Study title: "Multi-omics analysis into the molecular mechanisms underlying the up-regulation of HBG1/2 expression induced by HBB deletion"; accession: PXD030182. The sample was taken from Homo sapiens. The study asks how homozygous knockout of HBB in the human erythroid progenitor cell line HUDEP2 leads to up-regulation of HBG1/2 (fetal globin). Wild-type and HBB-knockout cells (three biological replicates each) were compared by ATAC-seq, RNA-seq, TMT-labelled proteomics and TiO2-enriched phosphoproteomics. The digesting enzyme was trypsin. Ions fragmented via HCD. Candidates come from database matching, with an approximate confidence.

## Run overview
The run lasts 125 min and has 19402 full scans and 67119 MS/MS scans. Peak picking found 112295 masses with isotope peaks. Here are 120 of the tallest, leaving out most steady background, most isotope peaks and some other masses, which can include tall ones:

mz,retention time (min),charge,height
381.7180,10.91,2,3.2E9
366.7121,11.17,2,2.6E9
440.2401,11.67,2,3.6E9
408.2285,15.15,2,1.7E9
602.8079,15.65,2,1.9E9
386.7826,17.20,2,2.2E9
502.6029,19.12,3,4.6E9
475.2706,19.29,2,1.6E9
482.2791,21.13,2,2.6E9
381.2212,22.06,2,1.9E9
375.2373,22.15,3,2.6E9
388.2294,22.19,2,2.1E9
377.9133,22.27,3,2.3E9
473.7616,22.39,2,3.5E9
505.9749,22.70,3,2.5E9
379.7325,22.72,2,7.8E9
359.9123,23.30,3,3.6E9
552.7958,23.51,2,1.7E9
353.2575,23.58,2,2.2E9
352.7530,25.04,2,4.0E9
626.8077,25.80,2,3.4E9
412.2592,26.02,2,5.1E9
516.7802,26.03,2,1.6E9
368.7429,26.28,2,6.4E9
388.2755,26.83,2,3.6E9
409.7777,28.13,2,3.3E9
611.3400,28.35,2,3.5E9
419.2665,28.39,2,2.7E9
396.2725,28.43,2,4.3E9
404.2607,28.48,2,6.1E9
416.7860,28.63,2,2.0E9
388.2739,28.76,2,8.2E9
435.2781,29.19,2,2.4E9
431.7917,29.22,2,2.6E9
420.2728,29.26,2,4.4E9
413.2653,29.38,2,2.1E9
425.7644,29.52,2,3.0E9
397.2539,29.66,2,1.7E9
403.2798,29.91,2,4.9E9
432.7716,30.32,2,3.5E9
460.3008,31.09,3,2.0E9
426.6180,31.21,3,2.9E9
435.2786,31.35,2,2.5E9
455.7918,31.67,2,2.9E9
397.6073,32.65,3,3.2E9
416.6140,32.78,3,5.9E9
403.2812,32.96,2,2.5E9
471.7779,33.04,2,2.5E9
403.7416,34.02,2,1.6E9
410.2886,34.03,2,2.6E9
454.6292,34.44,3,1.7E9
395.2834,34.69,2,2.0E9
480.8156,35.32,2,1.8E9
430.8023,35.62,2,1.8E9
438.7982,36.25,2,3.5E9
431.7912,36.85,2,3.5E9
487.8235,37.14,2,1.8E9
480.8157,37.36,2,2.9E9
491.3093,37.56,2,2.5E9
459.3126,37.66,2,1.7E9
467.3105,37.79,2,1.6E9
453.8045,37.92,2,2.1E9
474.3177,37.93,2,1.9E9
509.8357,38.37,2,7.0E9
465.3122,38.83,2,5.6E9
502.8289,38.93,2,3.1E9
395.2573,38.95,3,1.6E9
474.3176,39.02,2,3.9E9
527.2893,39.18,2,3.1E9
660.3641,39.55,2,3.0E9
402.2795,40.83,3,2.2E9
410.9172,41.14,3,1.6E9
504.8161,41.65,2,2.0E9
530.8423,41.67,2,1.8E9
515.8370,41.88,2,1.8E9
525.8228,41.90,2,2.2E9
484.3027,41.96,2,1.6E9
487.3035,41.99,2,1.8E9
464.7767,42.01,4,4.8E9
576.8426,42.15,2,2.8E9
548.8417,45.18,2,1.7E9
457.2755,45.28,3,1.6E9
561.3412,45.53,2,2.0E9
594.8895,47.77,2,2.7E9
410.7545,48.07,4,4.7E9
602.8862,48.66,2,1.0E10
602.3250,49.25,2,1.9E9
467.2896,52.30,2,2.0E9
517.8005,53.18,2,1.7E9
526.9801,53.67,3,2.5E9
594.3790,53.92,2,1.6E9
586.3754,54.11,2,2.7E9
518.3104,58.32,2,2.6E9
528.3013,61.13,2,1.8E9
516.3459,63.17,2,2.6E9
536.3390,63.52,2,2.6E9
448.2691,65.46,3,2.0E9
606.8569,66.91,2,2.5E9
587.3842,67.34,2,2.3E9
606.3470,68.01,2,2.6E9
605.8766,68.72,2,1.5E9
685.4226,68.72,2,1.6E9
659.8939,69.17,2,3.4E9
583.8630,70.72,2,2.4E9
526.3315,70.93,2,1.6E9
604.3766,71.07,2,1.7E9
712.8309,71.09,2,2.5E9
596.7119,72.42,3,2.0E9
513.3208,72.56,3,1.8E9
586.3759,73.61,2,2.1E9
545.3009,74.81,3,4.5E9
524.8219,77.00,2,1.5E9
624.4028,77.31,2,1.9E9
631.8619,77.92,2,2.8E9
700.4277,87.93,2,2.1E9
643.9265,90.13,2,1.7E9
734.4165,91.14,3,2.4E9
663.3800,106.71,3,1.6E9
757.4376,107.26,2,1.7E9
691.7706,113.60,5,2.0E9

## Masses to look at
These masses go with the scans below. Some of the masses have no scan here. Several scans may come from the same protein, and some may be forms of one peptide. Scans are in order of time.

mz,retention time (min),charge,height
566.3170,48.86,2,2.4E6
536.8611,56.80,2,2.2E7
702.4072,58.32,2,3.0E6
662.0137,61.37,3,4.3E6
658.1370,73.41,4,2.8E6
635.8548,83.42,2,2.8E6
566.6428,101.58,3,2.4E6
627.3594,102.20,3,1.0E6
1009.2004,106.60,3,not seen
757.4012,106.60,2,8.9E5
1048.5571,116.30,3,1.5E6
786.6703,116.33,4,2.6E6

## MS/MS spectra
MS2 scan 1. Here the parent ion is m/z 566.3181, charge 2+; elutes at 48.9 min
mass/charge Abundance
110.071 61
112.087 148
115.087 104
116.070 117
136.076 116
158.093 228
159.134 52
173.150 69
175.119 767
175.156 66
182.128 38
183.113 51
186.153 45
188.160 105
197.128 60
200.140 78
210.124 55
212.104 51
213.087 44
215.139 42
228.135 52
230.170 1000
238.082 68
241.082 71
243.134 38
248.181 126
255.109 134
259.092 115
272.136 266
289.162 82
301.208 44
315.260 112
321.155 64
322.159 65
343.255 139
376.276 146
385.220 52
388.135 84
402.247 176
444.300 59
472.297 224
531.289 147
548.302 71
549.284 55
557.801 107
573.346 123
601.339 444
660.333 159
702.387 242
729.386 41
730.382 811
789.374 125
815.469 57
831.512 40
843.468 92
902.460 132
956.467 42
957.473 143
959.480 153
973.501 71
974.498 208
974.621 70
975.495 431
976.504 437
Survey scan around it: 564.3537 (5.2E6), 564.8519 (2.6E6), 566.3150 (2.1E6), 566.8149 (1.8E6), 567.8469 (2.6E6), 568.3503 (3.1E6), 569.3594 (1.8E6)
Peak labels: Imm-R-NH3 (112.087), y1-NH3 (158.093), y1 (175.119), internal IN-CO (200.140), internal EI-CO (215.139), internal IN (228.135), tag ion (230.170), internal EE-H2O (241.082), internal EI (243.134), internal EE (259.092), y2-NH3 (272.136), y2 (289.162), a1 (315.260), y5-NH3++ (322.159), b1 (343.255), y3-NH3 (385.220), internal EEE (388.135), y3 (402.247), a2 (444.300), b2 (472.297), y4 (531.289), precursor-NH3++ (557.801), a3 (573.346), b3 (601.339), y5 (660.333), a4 (702.387), b4 (730.382), y6 (789.374), a5 (815.469), b5 (843.468)
Peptide: (tmt)-LEEEINR (good)
Source protein: Receptor-type tyrosine-protein phosphatase alpha (PTPRA, P18433)

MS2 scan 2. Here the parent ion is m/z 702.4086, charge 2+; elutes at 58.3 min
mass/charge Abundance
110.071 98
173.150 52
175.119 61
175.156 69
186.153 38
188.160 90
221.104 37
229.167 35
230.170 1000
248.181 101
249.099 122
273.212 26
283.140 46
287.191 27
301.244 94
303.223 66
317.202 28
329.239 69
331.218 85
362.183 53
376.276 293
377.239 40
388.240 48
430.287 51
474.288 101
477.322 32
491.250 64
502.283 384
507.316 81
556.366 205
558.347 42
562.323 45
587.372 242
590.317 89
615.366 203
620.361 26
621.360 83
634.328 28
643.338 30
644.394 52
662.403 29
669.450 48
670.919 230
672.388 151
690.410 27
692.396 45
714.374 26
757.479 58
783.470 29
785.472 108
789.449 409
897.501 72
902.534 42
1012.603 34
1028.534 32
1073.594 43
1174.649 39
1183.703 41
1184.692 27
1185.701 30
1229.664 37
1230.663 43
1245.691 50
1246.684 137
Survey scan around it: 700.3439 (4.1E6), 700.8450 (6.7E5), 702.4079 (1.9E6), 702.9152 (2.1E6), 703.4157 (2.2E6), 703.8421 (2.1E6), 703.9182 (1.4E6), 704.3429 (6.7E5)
Peak labels: tag ion (230.170), internal PAN (283.140), a1 (303.223), b1 (331.218), y1 (376.276), b2 (388.240), a3 (474.288), b3 (502.283), y2 (507.316), a4 (587.372), b4 (615.366), y3 (621.360), y4 (692.396), y5 (789.449), b7 (897.501), y6 (902.534), b8 (1028.534), y8 (1073.594)
Peptide: (tmt)-TGNLPANMK(tmt) (firm)
Source protein: Receptor-type tyrosine-protein phosphatase alpha (PTPRA, P18433) (or a close relative)

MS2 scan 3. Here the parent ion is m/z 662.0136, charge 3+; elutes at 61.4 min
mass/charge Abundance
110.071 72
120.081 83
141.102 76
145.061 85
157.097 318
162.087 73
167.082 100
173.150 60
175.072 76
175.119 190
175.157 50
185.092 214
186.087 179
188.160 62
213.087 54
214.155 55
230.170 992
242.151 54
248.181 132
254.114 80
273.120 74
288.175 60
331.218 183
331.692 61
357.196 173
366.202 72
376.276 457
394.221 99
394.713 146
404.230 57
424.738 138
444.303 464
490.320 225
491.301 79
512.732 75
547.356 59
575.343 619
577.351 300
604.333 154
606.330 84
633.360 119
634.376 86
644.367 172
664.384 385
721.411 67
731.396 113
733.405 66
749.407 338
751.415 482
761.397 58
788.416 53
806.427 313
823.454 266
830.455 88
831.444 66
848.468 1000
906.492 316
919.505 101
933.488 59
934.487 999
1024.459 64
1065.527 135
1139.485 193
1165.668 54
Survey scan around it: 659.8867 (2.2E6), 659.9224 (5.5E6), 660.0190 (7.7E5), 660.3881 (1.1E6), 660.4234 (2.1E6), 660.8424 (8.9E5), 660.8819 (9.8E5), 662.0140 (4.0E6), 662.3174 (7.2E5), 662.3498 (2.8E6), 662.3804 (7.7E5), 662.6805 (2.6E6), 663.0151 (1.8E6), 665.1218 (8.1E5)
Peak labels: internal SG (145.061), internal PS-CO (157.097), internal PS-H2O (167.082), internal SS (175.072), internal PS (185.092), internal GQ (186.087), tag ion (230.170), internal SGQ (273.120), b1 (331.218), y1 (376.276), y6++ (424.738), b2 (444.303), y2 (490.320), b3 (575.343), y3 (577.351), b4-H2O (644.367), y4 (664.384), a5 (721.411), b5-H2O (731.396), y5-H2O (733.405), b5 (749.407), y5 (751.415), b6-H2O (788.416), b6 (806.427), y6-H2O (830.455), y6-NH3 (831.444), y6 (848.468), a7 (906.492), y7 (919.505), b7 (934.487), b8 (1065.527)
Peptide: (tmt)-TLMSSGQMAPSSSNK(tmt) (firm)
Source protein: Proteasome adapter and scaffold protein ECM29 (ECPAS, Q5VYK3)

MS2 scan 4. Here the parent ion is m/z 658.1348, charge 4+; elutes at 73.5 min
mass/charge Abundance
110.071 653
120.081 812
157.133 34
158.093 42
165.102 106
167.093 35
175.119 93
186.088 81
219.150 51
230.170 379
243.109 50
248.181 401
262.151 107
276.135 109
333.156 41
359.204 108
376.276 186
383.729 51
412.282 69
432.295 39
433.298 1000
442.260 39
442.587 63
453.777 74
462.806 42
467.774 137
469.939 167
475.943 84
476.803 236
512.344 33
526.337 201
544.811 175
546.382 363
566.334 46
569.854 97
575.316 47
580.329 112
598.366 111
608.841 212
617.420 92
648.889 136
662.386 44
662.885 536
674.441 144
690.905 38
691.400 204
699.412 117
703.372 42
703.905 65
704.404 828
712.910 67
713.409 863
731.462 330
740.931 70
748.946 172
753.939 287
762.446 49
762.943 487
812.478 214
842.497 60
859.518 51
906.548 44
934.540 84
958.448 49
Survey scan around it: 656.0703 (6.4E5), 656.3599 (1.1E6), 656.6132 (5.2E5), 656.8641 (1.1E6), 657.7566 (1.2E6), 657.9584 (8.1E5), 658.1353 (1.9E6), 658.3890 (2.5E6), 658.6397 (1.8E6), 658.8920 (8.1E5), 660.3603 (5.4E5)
Peak labels: Imm-H (110.071), Imm-F (120.081), internal QG-CO (158.093), internal QG (186.088), tag ion (230.170), internal QGG (243.109), internal FQ (276.135), internal FQG (333.156), y1 (376.276), b3++ (412.282), y2 (433.298), b8+++ (442.260), b9+++ (475.943), b4++ (476.803), b5++ (526.337), y3 (546.382), b6++ (569.854), b7++ (598.366), y4 (617.420), b8++ (662.885), y5 (674.441), b9-H2O++ (704.404), b9++ (713.409), y6 (731.462), b10-H2O++ (753.939), b10++ (762.943), b11++ (812.478), y7-NH3 (842.497), y7 (859.518)
Peptide: (tmt)-VK(tmt)HEVSGETVVFQGGALGK(tmt) (good)
Source protein: Proteasome adapter and scaffold protein ECM29 (ECPAS, Q5VYK3)

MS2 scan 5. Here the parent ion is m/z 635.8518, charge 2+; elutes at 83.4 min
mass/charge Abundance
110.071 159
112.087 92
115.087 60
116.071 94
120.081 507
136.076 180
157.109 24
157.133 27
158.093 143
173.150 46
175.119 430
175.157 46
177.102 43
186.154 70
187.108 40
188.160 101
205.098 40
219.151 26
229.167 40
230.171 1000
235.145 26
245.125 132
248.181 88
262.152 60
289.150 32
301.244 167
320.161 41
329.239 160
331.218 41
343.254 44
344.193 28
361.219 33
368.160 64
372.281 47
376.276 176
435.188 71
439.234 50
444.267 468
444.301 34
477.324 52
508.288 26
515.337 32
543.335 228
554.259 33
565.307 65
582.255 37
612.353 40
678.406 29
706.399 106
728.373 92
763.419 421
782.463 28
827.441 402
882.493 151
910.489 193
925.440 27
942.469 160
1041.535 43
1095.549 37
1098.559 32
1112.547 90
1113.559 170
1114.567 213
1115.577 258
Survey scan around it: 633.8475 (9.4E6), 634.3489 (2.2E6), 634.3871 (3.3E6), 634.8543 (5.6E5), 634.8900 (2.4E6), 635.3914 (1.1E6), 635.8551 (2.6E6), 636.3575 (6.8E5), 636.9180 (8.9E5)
Peak labels: Imm-R-NH3 (112.087), Imm-F (120.081), Imm-Y (136.076), y1-H2O (157.109), y1-NH3 (158.093), y1 (175.119), internal GF-CO (177.102), internal VS (187.108), internal GF (205.098), tag ion (230.171), y2-NH3 (245.125), y2 (262.152), a1 (301.244), internal VYG (320.161), b1 (329.239), y3-NH3 (344.193), y3 (361.219), internal YGF (368.160), internal DVYG (435.188), b2 (444.267), y4 (508.288), a3 (515.337), b3 (543.335), y5 (565.307), a4 (678.406), b4 (706.399), y6 (728.373), b5 (763.419), y7 (827.441), a6 (882.493), b6 (910.489), y8-NH3 (925.440), y8 (942.469)
Peptide: (tmt)-VDVYGFVSR (firm)
Source protein: Receptor-type tyrosine-protein phosphatase alpha (PTPRA, P18433)

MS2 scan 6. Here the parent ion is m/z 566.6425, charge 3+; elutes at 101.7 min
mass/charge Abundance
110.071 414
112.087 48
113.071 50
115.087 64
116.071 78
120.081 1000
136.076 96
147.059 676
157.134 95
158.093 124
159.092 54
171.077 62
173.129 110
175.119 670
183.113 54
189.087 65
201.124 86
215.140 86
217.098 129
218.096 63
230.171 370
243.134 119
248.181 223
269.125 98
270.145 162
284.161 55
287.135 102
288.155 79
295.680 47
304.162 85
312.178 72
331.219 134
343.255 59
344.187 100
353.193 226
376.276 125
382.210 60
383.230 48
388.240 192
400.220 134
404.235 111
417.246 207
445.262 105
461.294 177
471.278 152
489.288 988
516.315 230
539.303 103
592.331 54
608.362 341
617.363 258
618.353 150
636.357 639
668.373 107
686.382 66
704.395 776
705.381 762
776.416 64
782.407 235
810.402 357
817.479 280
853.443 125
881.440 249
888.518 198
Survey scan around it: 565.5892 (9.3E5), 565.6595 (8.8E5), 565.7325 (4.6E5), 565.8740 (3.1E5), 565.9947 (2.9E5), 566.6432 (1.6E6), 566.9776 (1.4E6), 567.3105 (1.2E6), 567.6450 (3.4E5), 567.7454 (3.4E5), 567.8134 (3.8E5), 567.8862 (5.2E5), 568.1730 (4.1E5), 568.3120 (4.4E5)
Peak labels: Imm-R-NH3 (112.087), Imm-F (120.081), y1-NH3 (158.093), internal ST-H2O (171.077), internal LS-CO (173.129), y1 (175.119), internal LS-H2O (183.113), internal ST (189.087), internal LS (201.124), internal LE-CO (215.140), tag ion (230.171), internal LE (243.134), internal STV-H2O (270.145), y2-NH3 (287.135), internal STV (288.155), y2 (304.162), b1 (331.219), y6-NH3++ (344.187), b2 (388.240), y3-NH3 (400.220), y3 (417.246), a3 (461.294), b3-H2O (471.278), b3 (489.288), y4 (516.315), a4 (608.362), y5 (617.363), b4 (636.357), y6-H2O (686.382), y6 (704.395), a5 (782.407), b5 (810.402), y7 (817.479), a6 (853.443), b6 (881.440), y8 (888.518)
Peptide: [+229.1629]-TGTFC[+71.0371]ALSTVLER (good)
Source protein: Receptor-type tyrosine-protein phosphatase alpha (PTPRA, P18433)

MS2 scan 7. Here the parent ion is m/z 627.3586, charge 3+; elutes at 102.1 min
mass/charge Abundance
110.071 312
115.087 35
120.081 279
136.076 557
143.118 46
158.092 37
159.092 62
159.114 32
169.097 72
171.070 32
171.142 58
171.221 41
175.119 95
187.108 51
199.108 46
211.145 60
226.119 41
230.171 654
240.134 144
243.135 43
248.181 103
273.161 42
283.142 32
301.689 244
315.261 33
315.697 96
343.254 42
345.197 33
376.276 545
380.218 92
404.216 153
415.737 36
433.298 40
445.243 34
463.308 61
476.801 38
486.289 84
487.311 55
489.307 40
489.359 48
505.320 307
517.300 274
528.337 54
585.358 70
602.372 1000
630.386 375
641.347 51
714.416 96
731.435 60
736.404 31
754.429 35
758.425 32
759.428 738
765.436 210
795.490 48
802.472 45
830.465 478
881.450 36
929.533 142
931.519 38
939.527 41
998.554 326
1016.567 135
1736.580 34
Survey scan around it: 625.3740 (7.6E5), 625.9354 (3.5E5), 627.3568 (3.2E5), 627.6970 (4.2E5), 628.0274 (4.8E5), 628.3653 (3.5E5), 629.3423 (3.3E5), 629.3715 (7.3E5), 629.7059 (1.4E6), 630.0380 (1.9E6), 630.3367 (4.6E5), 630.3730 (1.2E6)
Peak labels: Imm-Y (136.076), internal VS-CO (159.114), internal VS-H2O (169.097), internal VS (187.108), tag ion (230.171), internal LE (243.135), y3++ (301.689), y1 (376.276), b1 (404.216), y2-H2O (487.311), a2 (489.307), y2 (505.320), b2 (517.300), y3 (602.372), b3 (630.386), a4 (731.435), b4 (759.428), y4 (765.436), a5 (802.472), b5 (830.465), b6 (929.533), b7-H2O (998.554), b7 (1016.567)
Peptide: [+229.1629]-C[+71.0371]LLEAVSVYPEK[+229.1629] (good)
Source protein: Proteasome adapter and scaffold protein ECM29 (ECPAS, Q5VYK3)

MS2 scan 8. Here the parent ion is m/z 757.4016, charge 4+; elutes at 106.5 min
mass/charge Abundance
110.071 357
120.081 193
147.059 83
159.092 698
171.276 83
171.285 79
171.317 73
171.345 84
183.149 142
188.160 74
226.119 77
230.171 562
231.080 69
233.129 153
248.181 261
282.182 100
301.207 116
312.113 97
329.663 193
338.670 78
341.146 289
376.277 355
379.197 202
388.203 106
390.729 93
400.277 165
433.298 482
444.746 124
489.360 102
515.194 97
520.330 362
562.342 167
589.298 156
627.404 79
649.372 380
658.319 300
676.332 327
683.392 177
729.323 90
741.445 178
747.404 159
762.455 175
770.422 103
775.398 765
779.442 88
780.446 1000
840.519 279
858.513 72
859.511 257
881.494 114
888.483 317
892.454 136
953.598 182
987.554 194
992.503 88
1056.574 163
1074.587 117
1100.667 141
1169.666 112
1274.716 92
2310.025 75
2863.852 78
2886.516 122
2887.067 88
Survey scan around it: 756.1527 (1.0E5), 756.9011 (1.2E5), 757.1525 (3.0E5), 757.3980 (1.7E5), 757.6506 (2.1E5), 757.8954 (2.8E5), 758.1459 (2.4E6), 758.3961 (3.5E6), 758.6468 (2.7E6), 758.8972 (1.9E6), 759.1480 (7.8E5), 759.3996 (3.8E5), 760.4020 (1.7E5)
Peak labels: tag ion (230.171), internal PQD (341.146), y1 (376.277), y5++ (390.729), y2 (433.298), internal C[+71.0371]PQD (515.194), y3 (520.330), b4 (589.298), b5-H2O (658.319), b5 (676.332), y4 (683.392), a6 (747.404), b6 (775.398), y5 (780.446), y6 (881.494), b7 (888.483), b8 (987.554), b9-H2O (1056.574), b9 (1074.587), b10-H2O (1169.666)
Peptide: [+229.1629]-GGC[+71.0371]ASVIVSLTTQC[+71.0371]PQDLTPYSGK[+229.1629] picked at isotope +1 (good)
Source protein: Proteasome adapter and scaffold protein ECM29 (ECPAS, Q5VYK3)

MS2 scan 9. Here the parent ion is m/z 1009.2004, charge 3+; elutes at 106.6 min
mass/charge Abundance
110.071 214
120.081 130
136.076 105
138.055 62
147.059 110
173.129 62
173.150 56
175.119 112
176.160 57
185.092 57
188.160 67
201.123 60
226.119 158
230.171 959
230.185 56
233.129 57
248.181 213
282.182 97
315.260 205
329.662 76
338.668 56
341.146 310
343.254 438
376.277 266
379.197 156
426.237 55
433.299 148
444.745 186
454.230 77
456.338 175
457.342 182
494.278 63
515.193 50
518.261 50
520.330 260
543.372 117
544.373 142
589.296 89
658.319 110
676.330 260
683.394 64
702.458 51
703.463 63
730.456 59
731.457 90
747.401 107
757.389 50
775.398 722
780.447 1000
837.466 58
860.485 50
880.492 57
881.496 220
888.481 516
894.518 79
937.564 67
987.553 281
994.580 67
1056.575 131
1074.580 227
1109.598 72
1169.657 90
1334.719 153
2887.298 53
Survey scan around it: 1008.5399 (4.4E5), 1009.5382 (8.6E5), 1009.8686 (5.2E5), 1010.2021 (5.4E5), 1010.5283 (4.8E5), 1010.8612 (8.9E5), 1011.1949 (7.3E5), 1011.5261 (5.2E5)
Peak labels: Imm-Y (136.076), internal SL-CO (173.129), internal SL (201.123), internal PQ (226.119), tag ion (230.171), internal PQD (341.146), y1 (376.277), y2 (433.299), internal PQDL (454.230), internal C[+71.0371]PQD (515.193), b3 (518.261), y3 (520.330), b4 (589.296), b5-H2O (658.319), b5 (676.330), y4 (683.394), a6 (747.401), b6-H2O (757.389), b6 (775.398), y5 (780.447), a7 (860.485), y6 (881.496), b7 (888.481), b8 (987.553), y7 (994.580), b9-H2O (1056.575), b9 (1074.580), y8 (1109.598), b10-H2O (1169.657), y10 (1334.719)
Peptide: [+229.1629]-GGC[+71.0371]ASVIVSLTTQC[+71.0371]PQDLTPYSGK[+229.1629] (good)
Source protein: Proteasome adapter and scaffold protein ECM29 (ECPAS, Q5VYK3)

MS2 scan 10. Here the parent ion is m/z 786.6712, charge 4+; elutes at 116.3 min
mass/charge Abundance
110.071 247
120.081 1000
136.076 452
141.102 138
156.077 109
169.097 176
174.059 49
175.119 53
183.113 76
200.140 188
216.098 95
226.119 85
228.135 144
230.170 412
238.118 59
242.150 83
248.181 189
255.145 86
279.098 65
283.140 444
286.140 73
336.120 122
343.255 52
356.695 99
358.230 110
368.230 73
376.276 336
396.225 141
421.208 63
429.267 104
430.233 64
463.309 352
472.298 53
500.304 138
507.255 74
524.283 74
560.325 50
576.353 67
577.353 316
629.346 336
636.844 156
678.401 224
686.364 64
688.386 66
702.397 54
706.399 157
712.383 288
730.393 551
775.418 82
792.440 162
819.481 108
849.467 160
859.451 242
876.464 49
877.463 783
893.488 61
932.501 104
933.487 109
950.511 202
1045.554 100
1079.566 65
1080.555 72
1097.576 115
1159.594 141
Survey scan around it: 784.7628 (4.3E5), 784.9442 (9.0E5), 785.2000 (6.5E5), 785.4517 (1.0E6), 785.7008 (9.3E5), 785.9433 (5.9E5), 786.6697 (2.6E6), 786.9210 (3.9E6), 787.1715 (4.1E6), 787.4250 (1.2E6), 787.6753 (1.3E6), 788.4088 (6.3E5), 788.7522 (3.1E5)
Peak labels: Imm-F (120.081), Imm-Y (136.076), internal PA-CO (141.102), internal PA (169.097), internal NI-CO (200.140), internal TN (216.098), internal NI (228.135), tag ion (230.170), internal IQ (242.150), internal YD (279.098), internal PAN (283.140), internal DGL (286.140), internal YDG (336.120), b1 (358.230), y1 (376.276), internal PANI (396.225), b2 (429.267), y2 (463.309), b3 (500.304), internal PANIQ (524.283), y3-NH3 (560.325), y3 (577.353), b4 (629.346), y4 (678.401), a5 (702.397), b5-H2O (712.383), b5 (730.393), y5-NH3 (775.418), y5 (792.440), a6 (849.467), b6-H2O (859.451), y6-NH3 (876.464), b6 (877.463), y6 (893.488), y7-H2O (932.501), y7-NH3 (933.487), y7 (950.511), b8 (1045.554), y8-H2O (1079.566), y8-NH3 (1080.555), y8 (1097.576), b9 (1159.594)
Peptide: (tmt)-QAAETFPANIQVVYDGLFGTNTNSK(tmt) (good)
Source protein: Proteasome adapter and scaffold protein ECM29 (ECPAS, Q5VYK3)

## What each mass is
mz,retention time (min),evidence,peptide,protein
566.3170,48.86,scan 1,(tmt)-LEEEINR,PTPRA
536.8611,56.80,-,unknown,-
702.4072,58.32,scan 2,(tmt)-TGNLPANMK(tmt),PTPRA (or a close relative)
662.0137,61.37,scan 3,(tmt)-TLMSSGQMAPSSSNK(tmt),ECPAS
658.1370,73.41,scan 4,(tmt)-VK(tmt)HEVSGETVVFQGGALGK(tmt),ECPAS
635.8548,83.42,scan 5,(tmt)-VDVYGFVSR,PTPRA
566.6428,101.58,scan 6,[+229.1629]-TGTFC[+71.0371]ALSTVLER,PTPRA
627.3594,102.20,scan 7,[+229.1629]-C[+71.0371]LLEAVSVYPEK[+229.1629],ECPAS
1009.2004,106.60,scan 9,[+229.1629]-GGC[+71.0371]ASVIVSLTTQC[+71.0371]PQDLTPYSGK[+229.1629],ECPAS
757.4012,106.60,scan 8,[+229.1629]-GGC[+71.0371]ASVIVSLTTQC[+71.0371]PQDLTPYSGK[+229.1629] picked at isotope +1,ECPAS
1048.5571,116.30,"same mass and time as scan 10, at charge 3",(tmt)-QAAETFPANIQVVYDGLFGTNTNSK(tmt),ECPAS
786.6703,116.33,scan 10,(tmt)-QAAETFPANIQVVYDGLFGTNTNSK(tmt),ECPAS

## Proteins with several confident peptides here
- Scans 1, 2, 5 and 6: 4 peptides of Receptor-type tyrosine-protein phosphatase alpha (PTPRA, P18433). These scans cover residues 226-232, 468-476, 552-560 and 739-751 of its 802 residues. 1 of the peptides could also come from a close relative.
- Scans 3, 4, 7, 8, 9 and 10: 5 peptides of Proteasome adapter and scaffold protein ECM29 (ECPAS, Q5VYK3). These scans cover residues 346-370, 632-646, 675-686, 1038-1056 and 1377-1400 of its 1845 residues.